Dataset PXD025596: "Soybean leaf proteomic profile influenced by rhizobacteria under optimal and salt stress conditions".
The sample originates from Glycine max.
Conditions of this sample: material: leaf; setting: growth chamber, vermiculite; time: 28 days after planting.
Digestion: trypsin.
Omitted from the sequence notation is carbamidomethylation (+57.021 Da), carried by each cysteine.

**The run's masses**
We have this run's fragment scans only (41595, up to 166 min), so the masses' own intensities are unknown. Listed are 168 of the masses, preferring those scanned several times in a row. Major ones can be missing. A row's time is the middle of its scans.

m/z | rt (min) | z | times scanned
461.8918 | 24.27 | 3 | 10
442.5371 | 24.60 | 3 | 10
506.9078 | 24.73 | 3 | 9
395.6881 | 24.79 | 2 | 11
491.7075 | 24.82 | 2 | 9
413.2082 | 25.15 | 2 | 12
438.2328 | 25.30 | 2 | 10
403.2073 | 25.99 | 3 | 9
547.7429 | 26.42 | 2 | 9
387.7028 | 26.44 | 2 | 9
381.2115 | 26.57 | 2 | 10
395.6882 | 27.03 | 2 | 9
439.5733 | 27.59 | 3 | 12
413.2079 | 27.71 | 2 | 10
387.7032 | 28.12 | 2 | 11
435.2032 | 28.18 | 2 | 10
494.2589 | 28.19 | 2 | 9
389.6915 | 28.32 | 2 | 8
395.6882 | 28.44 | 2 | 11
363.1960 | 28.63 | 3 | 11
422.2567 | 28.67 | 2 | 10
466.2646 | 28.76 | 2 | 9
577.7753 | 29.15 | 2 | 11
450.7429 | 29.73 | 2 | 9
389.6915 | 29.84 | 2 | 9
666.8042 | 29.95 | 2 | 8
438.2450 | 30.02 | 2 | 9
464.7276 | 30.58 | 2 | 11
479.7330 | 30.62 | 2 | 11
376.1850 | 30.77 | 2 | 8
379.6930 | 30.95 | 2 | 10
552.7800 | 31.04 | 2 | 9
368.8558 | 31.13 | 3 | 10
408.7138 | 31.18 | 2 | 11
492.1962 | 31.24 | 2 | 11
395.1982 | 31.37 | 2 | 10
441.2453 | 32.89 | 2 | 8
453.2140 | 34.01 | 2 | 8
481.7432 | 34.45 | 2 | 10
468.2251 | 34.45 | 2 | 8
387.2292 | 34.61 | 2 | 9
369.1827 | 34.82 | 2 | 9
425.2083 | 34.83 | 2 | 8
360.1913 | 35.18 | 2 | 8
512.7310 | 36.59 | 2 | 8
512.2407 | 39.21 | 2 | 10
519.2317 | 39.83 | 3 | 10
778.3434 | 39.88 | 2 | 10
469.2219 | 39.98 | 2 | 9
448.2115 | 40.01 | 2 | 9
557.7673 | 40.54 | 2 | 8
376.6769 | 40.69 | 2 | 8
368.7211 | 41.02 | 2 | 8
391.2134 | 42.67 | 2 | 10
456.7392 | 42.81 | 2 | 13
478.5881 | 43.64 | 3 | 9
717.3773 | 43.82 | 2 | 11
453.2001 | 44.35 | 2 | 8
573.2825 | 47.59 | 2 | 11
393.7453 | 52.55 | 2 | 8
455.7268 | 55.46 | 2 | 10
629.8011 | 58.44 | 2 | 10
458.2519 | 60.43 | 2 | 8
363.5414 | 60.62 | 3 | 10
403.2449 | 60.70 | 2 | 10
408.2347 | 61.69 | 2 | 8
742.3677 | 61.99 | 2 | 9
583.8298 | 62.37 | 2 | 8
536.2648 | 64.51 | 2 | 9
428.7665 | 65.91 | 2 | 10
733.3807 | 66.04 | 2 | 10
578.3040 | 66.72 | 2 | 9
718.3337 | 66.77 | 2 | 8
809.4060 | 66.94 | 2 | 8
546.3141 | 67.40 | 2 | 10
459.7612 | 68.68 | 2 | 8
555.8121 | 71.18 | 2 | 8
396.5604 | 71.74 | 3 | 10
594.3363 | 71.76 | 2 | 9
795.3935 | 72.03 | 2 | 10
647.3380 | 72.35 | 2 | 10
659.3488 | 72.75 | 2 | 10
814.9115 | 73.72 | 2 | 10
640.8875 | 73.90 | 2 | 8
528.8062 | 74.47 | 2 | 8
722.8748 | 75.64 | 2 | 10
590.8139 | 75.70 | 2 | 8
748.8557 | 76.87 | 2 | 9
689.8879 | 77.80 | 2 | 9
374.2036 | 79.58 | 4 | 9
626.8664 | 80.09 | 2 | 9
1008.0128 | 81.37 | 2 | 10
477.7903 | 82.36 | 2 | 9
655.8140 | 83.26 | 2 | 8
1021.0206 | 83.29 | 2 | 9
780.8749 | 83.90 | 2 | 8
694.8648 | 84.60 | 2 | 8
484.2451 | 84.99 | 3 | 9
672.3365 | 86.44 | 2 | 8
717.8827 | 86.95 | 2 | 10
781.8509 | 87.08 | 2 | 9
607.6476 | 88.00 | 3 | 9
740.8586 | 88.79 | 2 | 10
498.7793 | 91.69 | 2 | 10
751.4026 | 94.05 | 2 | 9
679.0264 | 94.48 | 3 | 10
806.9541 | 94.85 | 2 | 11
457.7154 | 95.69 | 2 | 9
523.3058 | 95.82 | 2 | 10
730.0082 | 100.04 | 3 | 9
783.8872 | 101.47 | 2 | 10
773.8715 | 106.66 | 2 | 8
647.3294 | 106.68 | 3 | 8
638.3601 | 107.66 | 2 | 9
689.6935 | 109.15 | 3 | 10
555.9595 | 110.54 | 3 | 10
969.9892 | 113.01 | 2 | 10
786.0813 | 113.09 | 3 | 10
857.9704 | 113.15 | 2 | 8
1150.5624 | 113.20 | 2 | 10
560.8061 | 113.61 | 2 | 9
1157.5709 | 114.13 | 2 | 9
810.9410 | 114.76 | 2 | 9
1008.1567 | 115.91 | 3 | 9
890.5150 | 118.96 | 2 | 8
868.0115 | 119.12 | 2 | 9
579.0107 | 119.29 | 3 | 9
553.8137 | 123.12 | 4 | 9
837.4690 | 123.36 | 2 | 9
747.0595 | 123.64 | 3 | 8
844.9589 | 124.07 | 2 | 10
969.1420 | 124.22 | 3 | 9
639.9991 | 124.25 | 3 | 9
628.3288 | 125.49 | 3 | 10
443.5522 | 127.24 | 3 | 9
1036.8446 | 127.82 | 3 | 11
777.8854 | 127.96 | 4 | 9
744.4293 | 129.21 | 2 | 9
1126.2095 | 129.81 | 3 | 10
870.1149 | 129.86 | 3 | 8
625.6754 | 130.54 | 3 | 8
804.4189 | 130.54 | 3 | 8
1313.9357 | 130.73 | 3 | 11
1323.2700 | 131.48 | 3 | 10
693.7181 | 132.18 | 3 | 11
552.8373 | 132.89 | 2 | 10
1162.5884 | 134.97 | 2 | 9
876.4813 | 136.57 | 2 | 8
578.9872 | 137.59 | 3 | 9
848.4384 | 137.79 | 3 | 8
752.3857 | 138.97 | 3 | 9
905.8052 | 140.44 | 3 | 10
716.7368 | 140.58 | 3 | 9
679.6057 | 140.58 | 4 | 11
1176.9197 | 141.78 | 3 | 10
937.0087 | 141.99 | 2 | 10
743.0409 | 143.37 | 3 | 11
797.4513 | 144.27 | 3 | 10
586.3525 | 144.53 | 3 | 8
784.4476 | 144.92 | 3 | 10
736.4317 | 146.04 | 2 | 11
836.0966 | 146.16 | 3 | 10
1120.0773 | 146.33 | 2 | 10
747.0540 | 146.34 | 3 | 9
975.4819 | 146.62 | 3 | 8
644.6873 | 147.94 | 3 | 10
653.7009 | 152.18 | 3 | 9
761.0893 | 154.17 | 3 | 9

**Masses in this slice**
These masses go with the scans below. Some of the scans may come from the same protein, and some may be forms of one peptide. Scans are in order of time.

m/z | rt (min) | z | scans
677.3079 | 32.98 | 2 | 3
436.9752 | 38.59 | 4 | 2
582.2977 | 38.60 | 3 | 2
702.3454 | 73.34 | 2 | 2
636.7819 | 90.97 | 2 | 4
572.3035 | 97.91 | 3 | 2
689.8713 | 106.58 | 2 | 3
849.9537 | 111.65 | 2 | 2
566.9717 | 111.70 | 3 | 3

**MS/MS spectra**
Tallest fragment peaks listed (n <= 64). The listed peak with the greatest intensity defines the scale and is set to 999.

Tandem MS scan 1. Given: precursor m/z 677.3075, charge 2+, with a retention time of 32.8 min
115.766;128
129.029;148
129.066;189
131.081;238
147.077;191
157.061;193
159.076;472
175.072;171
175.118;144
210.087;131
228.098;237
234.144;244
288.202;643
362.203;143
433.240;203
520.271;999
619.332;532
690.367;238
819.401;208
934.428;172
Likeliest peptide: ASSSSDEAVSAQSK
Match probability: 0.99
Other contenders: none close
From: Peptidyl-prolyl cis-trans isomerase (CYP10, I1NJE8)
Explained peaks: 234.14 -> y_2; 362.20 -> y_3; 433.24 -> y_4; 520.27 -> y_5; 619.33 -> y_6; 690.37 -> y_7; 159.08 -> b_2; 228.10 -> b_3-H2O; 131.08 -> a_2; 147.08 -> internal SS-CO; 157.06 -> internal SS-H2O; 175.07 -> internal SS

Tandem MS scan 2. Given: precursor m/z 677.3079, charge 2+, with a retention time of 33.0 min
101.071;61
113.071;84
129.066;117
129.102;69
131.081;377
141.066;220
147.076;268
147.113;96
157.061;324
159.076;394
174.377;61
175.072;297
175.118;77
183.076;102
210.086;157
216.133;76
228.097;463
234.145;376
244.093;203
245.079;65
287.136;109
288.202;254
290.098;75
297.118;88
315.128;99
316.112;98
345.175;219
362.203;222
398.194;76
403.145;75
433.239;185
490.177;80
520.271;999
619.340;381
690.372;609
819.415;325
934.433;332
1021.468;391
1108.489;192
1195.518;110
The same precursor as scan 1 and at about the same time. Shared peaks include that scan's b_2, y_2, y_3, y_4, y_5, y_6 and y_7.
Likeliest peptide: ASSSSDEAVSAQSK
Match probability: 0.99
Other contenders: none close
From: Peptidyl-prolyl cis-trans isomerase (CYP10, I1NJE8)
Explained peaks: 147.11 -> y_1; 234.15 -> y_2; 362.20 -> y_3; 433.24 -> y_4; 520.27 -> y_5; 619.34 -> y_6; 690.37 -> y_7; 819.42 -> y_8; 1021.47 -> y_10; 159.08 -> b_2; 129.10 -> y_1-H2O; 216.13 -> y_2-H2O; 345.18 -> y_3-NH3; 141.07 -> b_2-H2O; 228.10 -> b_3-H2O; 315.13 -> b_4-H2O; 131.08 -> a_2; 147.08 -> internal SS-CO; 157.06 -> internal SS-H2O; 175.07 -> internal SS; 287.14 -> internal SAQ; 290.10 -> internal SSD; 316.11 -> internal DEA; 403.15 -> internal SDEA; 101.07 -> imm. Q

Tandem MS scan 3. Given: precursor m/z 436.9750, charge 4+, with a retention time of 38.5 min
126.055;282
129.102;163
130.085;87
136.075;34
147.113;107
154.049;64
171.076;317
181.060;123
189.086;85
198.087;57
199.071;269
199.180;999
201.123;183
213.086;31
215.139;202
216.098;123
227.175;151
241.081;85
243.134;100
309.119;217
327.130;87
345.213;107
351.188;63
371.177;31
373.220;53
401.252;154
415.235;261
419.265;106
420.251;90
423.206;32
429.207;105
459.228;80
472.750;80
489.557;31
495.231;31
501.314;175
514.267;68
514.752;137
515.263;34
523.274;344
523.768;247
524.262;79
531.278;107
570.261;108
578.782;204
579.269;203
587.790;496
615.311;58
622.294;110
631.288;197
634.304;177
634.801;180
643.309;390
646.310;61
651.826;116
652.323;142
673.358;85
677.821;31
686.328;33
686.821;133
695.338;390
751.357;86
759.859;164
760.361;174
Likeliest peptide: LIESQETDRGDRPTK
Match probability: 0.99
Other contenders: none close
From: Peptidyl-prolyl cis-trans isomerase (CYP10, I1NJE8)
Explained peaks: 147.11 -> y_1; 345.21 -> y_3; 501.31 -> y_4; 673.36 -> y_6; 415.24 -> y_7^2; 472.75 -> y_8^2; 523.27 -> y_9^2; 587.79 -> y_10^2; 651.83 -> y_11^2; 695.34 -> y_12^2; 759.86 -> y_13^2; 227.18 -> b_2; 129.10 -> y_1-H2O; 130.09 -> y_1-NH3; 514.27 -> y_9-H2O^2; 578.78 -> y_10-H2O^2; 643.31 -> y_11-NH3^2; 686.33 -> y_12-H2O^2; 686.82 -> y_12-NH3^2; 199.18 -> a_2; 198.09 -> internal SQ-H2O; 215.14 -> internal IE-CO; 216.10 -> internal SQ; 243.13 -> internal IE; 652.32 -> y_11^2 M+1; 760.36 -> y_13^2 M+1

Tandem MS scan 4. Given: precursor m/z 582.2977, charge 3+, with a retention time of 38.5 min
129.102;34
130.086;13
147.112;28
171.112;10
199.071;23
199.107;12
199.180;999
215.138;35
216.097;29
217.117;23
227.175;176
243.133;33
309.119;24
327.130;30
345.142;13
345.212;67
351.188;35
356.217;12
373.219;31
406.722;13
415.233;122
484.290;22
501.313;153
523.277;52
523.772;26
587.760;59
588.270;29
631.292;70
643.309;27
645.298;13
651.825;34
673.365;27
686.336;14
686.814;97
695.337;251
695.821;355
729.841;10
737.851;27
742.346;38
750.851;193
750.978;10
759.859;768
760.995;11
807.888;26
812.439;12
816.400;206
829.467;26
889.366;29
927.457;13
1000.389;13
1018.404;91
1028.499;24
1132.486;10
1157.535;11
Same neutral mass as scan 3, at another charge and at about the same time. Recurring here: scan 3's y_1, y_3, y_4, y_6, y_7^2, y_11^2, y_12^2 and y_13^2.
Likeliest peptide: LIESQETDRGDRPTK
Match probability: 0.99
Other contenders: none close
From: Peptidyl-prolyl cis-trans isomerase (CYP10, I1NJE8)
Explained peaks: 147.11 -> y_1; 345.21 -> y_3; 501.31 -> y_4; 673.37 -> y_6; 829.47 -> y_7; 415.23 -> y_7^2; 651.83 -> y_11^2; 695.34 -> y_12^2; 759.86 -> y_13^2; 816.40 -> y_14^2; 227.18 -> b_2; 356.22 -> b_3; 129.10 -> y_1-H2O; 130.09 -> y_1-NH3; 484.29 -> y_4-NH3; 812.44 -> y_7-NH3; 406.72 -> y_7-NH3^2; 927.46 -> y_8-NH3; 643.31 -> y_11-NH3^2; 686.34 -> y_12-H2O^2; 750.85 -> y_13-H2O^2; 807.89 -> y_14-NH3^2; 199.18 -> a_2; 171.11 -> internal PT-CO; 199.11 -> internal PT; 215.14 -> internal IE-CO; 216.10 -> internal SQ; 243.13 -> internal IE; 327.13 -> internal ESQ-H2O; 345.14 -> internal ESQ

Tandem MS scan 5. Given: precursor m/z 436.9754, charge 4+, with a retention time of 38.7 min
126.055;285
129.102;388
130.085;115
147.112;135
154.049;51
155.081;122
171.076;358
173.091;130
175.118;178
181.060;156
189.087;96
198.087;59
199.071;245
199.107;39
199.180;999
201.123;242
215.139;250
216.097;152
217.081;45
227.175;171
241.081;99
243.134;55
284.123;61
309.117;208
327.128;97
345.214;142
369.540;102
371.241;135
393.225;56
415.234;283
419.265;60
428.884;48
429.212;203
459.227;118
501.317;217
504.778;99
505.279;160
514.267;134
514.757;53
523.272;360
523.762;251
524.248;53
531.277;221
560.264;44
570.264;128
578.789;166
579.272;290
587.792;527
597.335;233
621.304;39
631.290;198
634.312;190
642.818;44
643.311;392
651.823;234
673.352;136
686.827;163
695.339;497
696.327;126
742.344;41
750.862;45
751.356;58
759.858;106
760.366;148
The same neutral mass as scan 4, at another charge and at about the same time. Recurring here: scan 4's y_1, y_3, y_4, y_6, y_7^2, y_11^2, y_12^2 and y_13^2.
Likeliest peptide: LIESQETDRGDRPTK
Match probability: 0.99
Other contenders: none close
From: Peptidyl-prolyl cis-trans isomerase (CYP10, I1NJE8)
Explained peaks: 147.11 -> y_1; 345.21 -> y_3; 501.32 -> y_4; 673.35 -> y_6; 415.23 -> y_7^2; 523.27 -> y_9^2; 587.79 -> y_10^2; 651.82 -> y_11^2; 695.34 -> y_12^2; 759.86 -> y_13^2; 227.18 -> b_2; 129.10 -> y_1-H2O; 130.09 -> y_1-NH3; 514.27 -> y_9-H2O^2; 514.76 -> y_9-NH3^2; 578.79 -> y_10-H2O^2; 579.27 -> y_10-NH3^2; 642.82 -> y_11-H2O^2; 643.31 -> y_11-NH3^2; 686.83 -> y_12-NH3^2; 750.86 -> y_13-H2O^2; 751.36 -> y_13-NH3^2; 199.18 -> a_2; 189.09 -> internal ES-CO; 198.09 -> internal SQ-H2O; 199.07 -> internal ES-H2O; 199.11 -> internal PT; 215.14 -> internal IE-CO; 216.10 -> internal SQ; 217.08 -> internal ES; 243.13 -> internal IE; 760.37 -> y_13^2 M+1

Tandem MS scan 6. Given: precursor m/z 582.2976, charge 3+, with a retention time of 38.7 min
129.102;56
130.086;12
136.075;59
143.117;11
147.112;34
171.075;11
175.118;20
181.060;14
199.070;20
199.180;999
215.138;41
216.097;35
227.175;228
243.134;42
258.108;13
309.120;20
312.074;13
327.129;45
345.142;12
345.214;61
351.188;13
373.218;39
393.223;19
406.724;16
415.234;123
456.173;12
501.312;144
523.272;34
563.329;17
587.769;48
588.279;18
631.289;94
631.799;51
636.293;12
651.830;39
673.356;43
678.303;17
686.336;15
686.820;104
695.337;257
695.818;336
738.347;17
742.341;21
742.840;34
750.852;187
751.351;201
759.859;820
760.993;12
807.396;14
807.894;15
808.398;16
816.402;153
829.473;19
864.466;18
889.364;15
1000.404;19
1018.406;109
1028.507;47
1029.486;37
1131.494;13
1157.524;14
The same neutral mass as scan 3, at another charge and at about the same time. Shared peaks include scan 3's y_1, y_3, y_4, y_6, y_7^2, y_9^2, y_12^2 and y_13^2.
Likeliest peptide: LIESQETDRGDRPTK
Match probability: 0.99
Other contenders: none close
From: Peptidyl-prolyl cis-trans isomerase (CYP10, I1NJE8)
Explained peaks: 147.11 -> y_1; 345.21 -> y_3; 501.31 -> y_4; 673.36 -> y_6; 415.23 -> y_7^2; 523.27 -> y_9^2; 695.34 -> y_12^2; 759.86 -> y_13^2; 816.40 -> y_14^2; 227.18 -> b_2; 129.10 -> y_1-H2O; 130.09 -> y_1-NH3; 406.72 -> y_7-NH3^2; 1028.51 -> y_9-NH3; 686.34 -> y_12-H2O^2; 686.82 -> y_12-NH3^2; 750.85 -> y_13-H2O^2; 751.35 -> y_13-NH3^2; 807.40 -> y_14-H2O^2; 807.89 -> y_14-NH3^2; 199.18 -> a_2; 215.14 -> internal IE-CO; 216.10 -> internal SQ; 243.13 -> internal IE; 258.11 -> internal QE; 327.13 -> internal ESQ-H2O; 345.14 -> internal ESQ; 808.40 -> y_14-NH3^2 M+1

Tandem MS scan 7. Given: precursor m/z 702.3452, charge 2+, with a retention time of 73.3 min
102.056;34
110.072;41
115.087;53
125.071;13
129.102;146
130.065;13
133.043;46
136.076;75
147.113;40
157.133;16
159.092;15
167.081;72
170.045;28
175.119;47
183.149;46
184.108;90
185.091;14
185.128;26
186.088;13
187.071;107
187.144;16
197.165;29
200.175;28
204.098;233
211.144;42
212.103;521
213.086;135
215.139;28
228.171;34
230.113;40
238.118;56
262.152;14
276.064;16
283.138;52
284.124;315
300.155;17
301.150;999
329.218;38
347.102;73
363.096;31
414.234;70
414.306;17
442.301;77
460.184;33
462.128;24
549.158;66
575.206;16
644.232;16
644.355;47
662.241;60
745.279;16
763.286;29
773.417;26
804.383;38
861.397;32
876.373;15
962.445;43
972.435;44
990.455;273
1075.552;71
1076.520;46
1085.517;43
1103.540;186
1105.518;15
Likeliest peptide: KVTISDCGELPNA
Match probability: 0.99
Other contenders: none close
From: Peptidyl-prolyl cis-trans isomerase (CYP10, I1NJE8)
Explained peaks: 204.10 -> y_2; 301.15 -> y_3; 414.23 -> y_4; 228.17 -> b_2; 329.22 -> b_3; 442.30 -> b_4; 644.36 -> b_6; 990.46 -> b_9; 1103.54 -> b_10; 186.09 -> y_2-H2O; 187.07 -> y_2-NH3; 283.14 -> y_3-H2O; 284.12 -> y_3-NH3; 211.14 -> b_2-NH3; 972.44 -> b_9-H2O; 200.18 -> a_2; 414.31 -> a_4; 184.11 -> internal PN-CO; 187.14 -> internal TI-CO; 212.10 -> internal PN; 215.14 -> internal TI; 276.06 -> internal DC; 300.16 -> internal GEL; 347.10 -> internal CGE; 363.10 -> internal SDC; 460.18 -> internal CGEL; 462.13 -> internal DCGE; 102.06 -> imm. E; 133.04 -> imm. C(cam)

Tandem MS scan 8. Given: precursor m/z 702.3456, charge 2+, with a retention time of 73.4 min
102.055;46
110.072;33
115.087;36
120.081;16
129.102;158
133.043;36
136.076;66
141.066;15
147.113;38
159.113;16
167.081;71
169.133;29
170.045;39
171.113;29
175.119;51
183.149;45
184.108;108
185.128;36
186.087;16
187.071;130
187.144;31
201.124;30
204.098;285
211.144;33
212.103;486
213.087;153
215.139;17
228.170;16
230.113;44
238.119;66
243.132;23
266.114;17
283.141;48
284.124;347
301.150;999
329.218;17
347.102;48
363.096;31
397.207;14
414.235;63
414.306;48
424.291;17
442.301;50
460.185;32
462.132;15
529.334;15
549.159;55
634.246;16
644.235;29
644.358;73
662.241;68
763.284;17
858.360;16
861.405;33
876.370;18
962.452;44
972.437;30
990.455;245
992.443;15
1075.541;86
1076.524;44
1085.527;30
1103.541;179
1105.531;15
The same precursor as scan 7 and at about the same time. Recurring here: that scan's b_3, b_4, b_6, b_9, b_10, y_2, y_3 and y_4.
Likeliest peptide: KVTISDCGELPNA
Match probability: 0.99
Other contenders: none close
From: Peptidyl-prolyl cis-trans isomerase (CYP10, I1NJE8)
Explained peaks: 204.10 -> y_2; 301.15 -> y_3; 414.24 -> y_4; 228.17 -> b_2; 329.22 -> b_3; 442.30 -> b_4; 529.33 -> b_5; 644.36 -> b_6; 861.41 -> b_8; 990.46 -> b_9; 1103.54 -> b_10; 186.09 -> y_2-H2O; 187.07 -> y_2-NH3; 283.14 -> y_3-H2O; 284.12 -> y_3-NH3; 397.21 -> y_4-NH3; 211.14 -> b_2-NH3; 424.29 -> b_4-H2O; 972.44 -> b_9-H2O; 1085.53 -> b_10-H2O; 414.31 -> a_4; 1075.54 -> a_10; 184.11 -> internal PN-CO; 187.14 -> internal TI-CO; 201.12 -> internal VT; 212.10 -> internal PN; 215.14 -> internal TI; 243.13 -> internal EL; 347.10 -> internal CGE; 363.10 -> internal SDC; 460.19 -> internal CGEL; 462.13 -> internal DCGE; 102.06 -> imm. E; 133.04 -> imm. C(cam)

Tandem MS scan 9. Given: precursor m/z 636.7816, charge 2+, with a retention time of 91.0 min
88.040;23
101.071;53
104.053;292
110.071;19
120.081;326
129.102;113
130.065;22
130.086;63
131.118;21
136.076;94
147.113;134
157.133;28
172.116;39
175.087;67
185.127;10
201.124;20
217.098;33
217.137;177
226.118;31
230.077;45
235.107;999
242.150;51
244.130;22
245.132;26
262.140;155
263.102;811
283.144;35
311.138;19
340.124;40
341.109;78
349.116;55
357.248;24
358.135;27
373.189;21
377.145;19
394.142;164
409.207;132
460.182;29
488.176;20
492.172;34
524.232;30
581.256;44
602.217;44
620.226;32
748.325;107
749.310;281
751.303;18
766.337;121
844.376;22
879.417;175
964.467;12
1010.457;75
Likeliest peptide: DFMIQGGDFDK
Match probability: 0.99
Other contenders: none close
From: Peptidyl-prolyl cis-trans isomerase (CYP10, I1NJE8)
Explained peaks: 147.11 -> y_1; 262.14 -> y_2; 409.21 -> y_3; 524.23 -> y_4; 581.26 -> y_5; 766.34 -> y_7; 879.42 -> y_8; 1010.46 -> y_9; 263.10 -> b_2; 394.14 -> b_3; 129.10 -> y_1-H2O; 130.09 -> y_1-NH3; 244.13 -> y_2-H2O; 748.33 -> y_7-H2O; 749.31 -> y_7-NH3; 88.04 -> a_1; 235.11 -> a_2; 217.14 -> internal MI-CO; 230.08 -> internal GGD; 242.15 -> internal IQ; 245.13 -> internal MI; 358.14 -> internal QGGD; 373.19 -> internal MIQ; 377.15 -> internal GGDF; 101.07 -> imm. Q; 104.05 -> imm. M; 120.08 -> imm. F

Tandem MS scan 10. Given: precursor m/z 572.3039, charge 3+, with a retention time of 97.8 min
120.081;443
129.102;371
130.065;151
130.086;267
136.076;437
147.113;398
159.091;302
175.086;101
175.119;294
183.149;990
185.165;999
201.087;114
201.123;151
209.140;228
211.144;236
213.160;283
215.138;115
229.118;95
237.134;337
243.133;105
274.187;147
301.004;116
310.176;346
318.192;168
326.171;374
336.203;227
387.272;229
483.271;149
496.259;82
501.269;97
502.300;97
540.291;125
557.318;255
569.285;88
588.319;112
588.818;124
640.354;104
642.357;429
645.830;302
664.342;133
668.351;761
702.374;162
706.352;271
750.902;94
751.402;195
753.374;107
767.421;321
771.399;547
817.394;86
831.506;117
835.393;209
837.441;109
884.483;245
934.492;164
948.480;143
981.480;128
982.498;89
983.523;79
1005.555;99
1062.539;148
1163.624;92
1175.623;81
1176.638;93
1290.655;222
Likeliest peptide: HVVFGQVLEGM(+15.99)DIVR
Match probability: 0.99
Other contenders: none close
From: Peptidyl-prolyl cis-trans isomerase (CYP10, I1NJE8)
Explained peaks: 175.12 -> y_1; 274.19 -> y_2; 387.27 -> y_3; 502.30 -> y_4; 706.35 -> y_6; 835.39 -> y_7; 948.48 -> y_8; 237.13 -> b_2; 336.20 -> b_3; 483.27 -> b_4; 540.29 -> b_5; 668.35 -> b_6; 767.42 -> b_7; 642.36 -> y_6-CH4SO; 771.40 -> y_7-CH4SO; 817.39 -> y_7-H2O; 884.48 -> y_8-CH4SO; 318.19 -> b_3-H2O; 209.14 -> a_2; 640.35 -> a_6; 120.08 -> imm. F
Another precursor seems to contribute: LVPIDLQNRPAWYK (3+, m/z 571.65): 147.11 -> y_1; 213.16 -> b_2; 310.18 -> y_2; 496.26 -> y_3; 664.34 -> y_5; 934.49 -> y_7; 1290.66 -> y_10

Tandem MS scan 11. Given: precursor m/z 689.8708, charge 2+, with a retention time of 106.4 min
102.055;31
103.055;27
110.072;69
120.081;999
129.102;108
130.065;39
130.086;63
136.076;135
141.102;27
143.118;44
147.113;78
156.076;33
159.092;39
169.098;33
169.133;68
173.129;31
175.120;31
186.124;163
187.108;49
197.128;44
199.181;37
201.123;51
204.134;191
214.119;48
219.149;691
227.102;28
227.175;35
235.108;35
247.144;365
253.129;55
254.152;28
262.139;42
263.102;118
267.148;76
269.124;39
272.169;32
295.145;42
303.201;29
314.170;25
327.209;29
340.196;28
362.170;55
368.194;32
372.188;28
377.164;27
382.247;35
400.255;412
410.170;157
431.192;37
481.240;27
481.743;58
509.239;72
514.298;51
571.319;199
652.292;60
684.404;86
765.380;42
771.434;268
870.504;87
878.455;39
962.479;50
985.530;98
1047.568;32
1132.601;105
Likeliest peptide: VFFDVSIGNPVGK
Match probability: 0.99
Other contenders: none close
From: Peptidyl-prolyl cis-trans isomerase (CYP10, I1NJE8)
Explained peaks: 147.11 -> y_1; 204.13 -> y_2; 303.20 -> y_3; 400.26 -> y_4; 514.30 -> y_5; 571.32 -> y_6; 684.40 -> y_7; 771.43 -> y_8; 870.50 -> y_9; 985.53 -> y_10; 1132.60 -> y_11; 247.14 -> b_2; 509.24 -> b_4; 129.10 -> y_1-H2O; 130.09 -> y_1-NH3; 186.12 -> y_2-H2O; 187.11 -> y_2-NH3; 382.25 -> y_4-H2O; 219.15 -> a_2; 169.13 -> internal PV-CO; 173.13 -> internal SI-CO; 197.13 -> internal PV; 201.12 -> internal SI; 235.11 -> internal FD-CO; 254.15 -> internal PVG; 263.10 -> internal FD; 267.15 -> internal FF-CO; 269.12 -> internal GNP; 295.15 -> internal FF; 362.17 -> internal FDV; 368.19 -> internal GNPV; 372.19 -> internal SIGN; 410.17 -> internal FFD; 120.08 -> imm. F

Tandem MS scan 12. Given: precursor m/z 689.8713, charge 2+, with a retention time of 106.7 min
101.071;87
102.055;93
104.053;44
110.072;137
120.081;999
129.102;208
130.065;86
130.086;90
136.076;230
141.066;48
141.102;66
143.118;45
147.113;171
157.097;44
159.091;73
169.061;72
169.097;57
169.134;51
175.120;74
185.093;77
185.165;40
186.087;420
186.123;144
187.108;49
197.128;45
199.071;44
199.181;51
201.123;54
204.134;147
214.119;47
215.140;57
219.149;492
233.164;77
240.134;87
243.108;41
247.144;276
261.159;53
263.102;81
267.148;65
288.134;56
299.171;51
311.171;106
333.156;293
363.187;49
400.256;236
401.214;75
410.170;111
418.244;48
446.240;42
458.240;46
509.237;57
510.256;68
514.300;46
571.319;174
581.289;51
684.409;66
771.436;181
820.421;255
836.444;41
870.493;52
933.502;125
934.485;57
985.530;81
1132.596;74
Same precursor as scan 11 and at about the same time. Recurring here: that scan's y_2, y_4, y_5, y_6, y_7, y_8, y_10 and y_11.
Likeliest peptide: VFFDVSIGNPVGK
Match probability: 0.99
Other contenders: none close
From: Peptidyl-prolyl cis-trans isomerase (CYP10, I1NJE8)
Explained peaks: 147.11 -> y_1; 204.13 -> y_2; 400.26 -> y_4; 514.30 -> y_5; 571.32 -> y_6; 684.41 -> y_7; 771.44 -> y_8; 985.53 -> y_10; 1132.60 -> y_11; 247.14 -> b_2; 509.24 -> b_4; 129.10 -> y_1-H2O; 130.09 -> y_1-NH3; 186.12 -> y_2-H2O; 187.11 -> y_2-NH3; 219.15 -> a_2; 157.10 -> internal VG; 169.13 -> internal PV-CO; 197.13 -> internal PV; 201.12 -> internal SI; 263.10 -> internal FD; 311.17 -> internal NPV; 410.17 -> internal FFD; 120.08 -> imm. F

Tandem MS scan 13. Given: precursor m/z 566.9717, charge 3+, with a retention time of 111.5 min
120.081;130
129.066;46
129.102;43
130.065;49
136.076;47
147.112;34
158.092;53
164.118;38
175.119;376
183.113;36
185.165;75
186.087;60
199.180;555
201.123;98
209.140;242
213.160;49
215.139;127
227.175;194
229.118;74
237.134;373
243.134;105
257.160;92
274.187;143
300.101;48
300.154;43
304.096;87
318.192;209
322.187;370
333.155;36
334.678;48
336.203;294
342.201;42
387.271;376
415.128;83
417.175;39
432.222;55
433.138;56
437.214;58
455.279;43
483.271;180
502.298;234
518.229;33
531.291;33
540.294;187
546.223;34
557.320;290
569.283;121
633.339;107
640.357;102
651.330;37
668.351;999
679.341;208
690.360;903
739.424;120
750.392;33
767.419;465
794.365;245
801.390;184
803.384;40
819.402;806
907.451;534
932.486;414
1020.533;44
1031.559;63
Against scan 10, the neutral mass is about 16.00 Da lighter. Recurring here: that scan's b_4, b_5, b_6, b_7, y_1, y_2, y_3 and y_4. Moved by the same mass: that scan's y_6 to 690.36, y_7 to 819.40, y_8 to 932.49.
Likeliest peptide: HVVFGQVLEGMDIVR
Match probability: 0.99
Other contenders: none close
From: Peptidyl-prolyl cis-trans isomerase (CYP10, I1NJE8)
Explained peaks: 175.12 -> y_1; 274.19 -> y_2; 387.27 -> y_3; 502.30 -> y_4; 633.34 -> y_5; 690.36 -> y_6; 819.40 -> y_7; 932.49 -> y_8; 1031.56 -> y_9; 237.13 -> b_2; 336.20 -> b_3; 483.27 -> b_4; 540.29 -> b_5; 668.35 -> b_6; 334.68 -> b_6^2; 767.42 -> b_7; 158.09 -> y_1-NH3; 257.16 -> y_2-NH3; 801.39 -> y_7-H2O; 318.19 -> b_3-H2O; 651.33 -> b_6-NH3; 750.39 -> b_7-NH3; 209.14 -> a_2; 455.28 -> a_4; 640.36 -> a_6; 739.42 -> a_7; 185.17 -> internal VL-CO; 186.09 -> internal GQ; 201.12 -> internal DI-CO; 213.16 -> internal VL; 215.14 -> internal LE-CO; 229.12 -> internal DI; 243.13 -> internal LE; 300.15 -> internal LEG; 304.10 -> internal GMD; 333.16 -> internal FGQ; 342.20 -> internal VLE; 432.22 -> internal VFGQ; 433.14 -> internal EGMD; 120.08 -> imm. F
Another precursor seems to contribute: LILDIEDFR (2+, m/z 567.31): 227.18 -> b_2; 322.19 -> y_2; 437.21 -> y_3; 679.34 -> y_5; 794.37 -> y_6; 907.45 -> y_7; 1020.53 -> y_8

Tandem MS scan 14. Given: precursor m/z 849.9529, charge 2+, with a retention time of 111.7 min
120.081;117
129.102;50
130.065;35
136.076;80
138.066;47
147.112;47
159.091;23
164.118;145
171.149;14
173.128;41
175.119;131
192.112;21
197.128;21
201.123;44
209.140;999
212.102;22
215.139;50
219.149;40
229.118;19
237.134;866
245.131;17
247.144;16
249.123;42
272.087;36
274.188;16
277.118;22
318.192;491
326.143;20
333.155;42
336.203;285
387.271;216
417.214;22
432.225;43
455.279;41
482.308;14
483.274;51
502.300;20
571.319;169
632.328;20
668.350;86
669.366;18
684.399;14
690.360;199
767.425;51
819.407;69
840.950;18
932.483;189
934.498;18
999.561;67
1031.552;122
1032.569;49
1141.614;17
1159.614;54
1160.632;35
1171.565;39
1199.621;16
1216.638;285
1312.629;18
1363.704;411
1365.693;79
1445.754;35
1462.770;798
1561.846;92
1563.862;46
The same neutral mass as scan 13, in a different charge state and at about the same time. Shared peaks include that scan's y_1, y_2, y_3, y_4, y_6, y_7, y_8 and y_9.
Likeliest peptide: HVVFGQVLEGMDIVR
Match probability: 0.99
Other contenders: none close
From: Peptidyl-prolyl cis-trans isomerase (CYP10, I1NJE8)
Explained peaks: 175.12 -> y_1; 274.19 -> y_2; 387.27 -> y_3; 502.30 -> y_4; 690.36 -> y_6; 819.41 -> y_7; 932.48 -> y_8; 1031.55 -> y_9; 1159.61 -> y_10; 1216.64 -> y_11; 1363.70 -> y_12; 1462.77 -> y_13; 1561.85 -> y_14; 237.13 -> b_2; 336.20 -> b_3; 483.27 -> b_4; 668.35 -> b_6; 767.43 -> b_7; 1312.63 -> b_12; 1141.61 -> y_10-H2O; 1199.62 -> y_11-NH3; 1445.75 -> y_13-NH3; 318.19 -> b_3-H2O; 209.14 -> a_2; 455.28 -> a_4; 840.95 -> precursor-H2O^2; 201.12 -> internal DI-CO; 219.15 -> internal VF-CO; 229.12 -> internal DI; 247.14 -> internal VF; 333.16 -> internal FGQ; 432.23 -> internal VFGQ; 120.08 -> imm. F

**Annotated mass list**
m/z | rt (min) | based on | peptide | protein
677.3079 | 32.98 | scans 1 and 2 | ASSSSDEAVSAQSK | CYP10
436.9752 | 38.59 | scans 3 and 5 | LIESQETDRGDRPTK | CYP10
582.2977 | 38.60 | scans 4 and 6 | LIESQETDRGDRPTK | CYP10
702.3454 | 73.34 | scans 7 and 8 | KVTISDCGELPNA | CYP10
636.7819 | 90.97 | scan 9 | DFMIQGGDFDK | CYP10
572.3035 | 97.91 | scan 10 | HVVFGQVLEGM(+15.99)DIVR | CYP10
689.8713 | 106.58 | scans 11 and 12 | VFFDVSIGNPVGK | CYP10
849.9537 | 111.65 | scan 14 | HVVFGQVLEGMDIVR | CYP10
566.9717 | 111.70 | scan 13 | HVVFGQVLEGMDIVR | CYP10

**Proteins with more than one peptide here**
- Scans 1, 2, 3, 4, 5, 6, 7, 8, 9, 10, 11, 12, 13 and 14: 6 peptides of Peptidyl-prolyl cis-trans isomerase (CYP10, I1NJE8). These scans cover residues 70-83, 88-100, 144-154 and 211-253 of its 253 residues.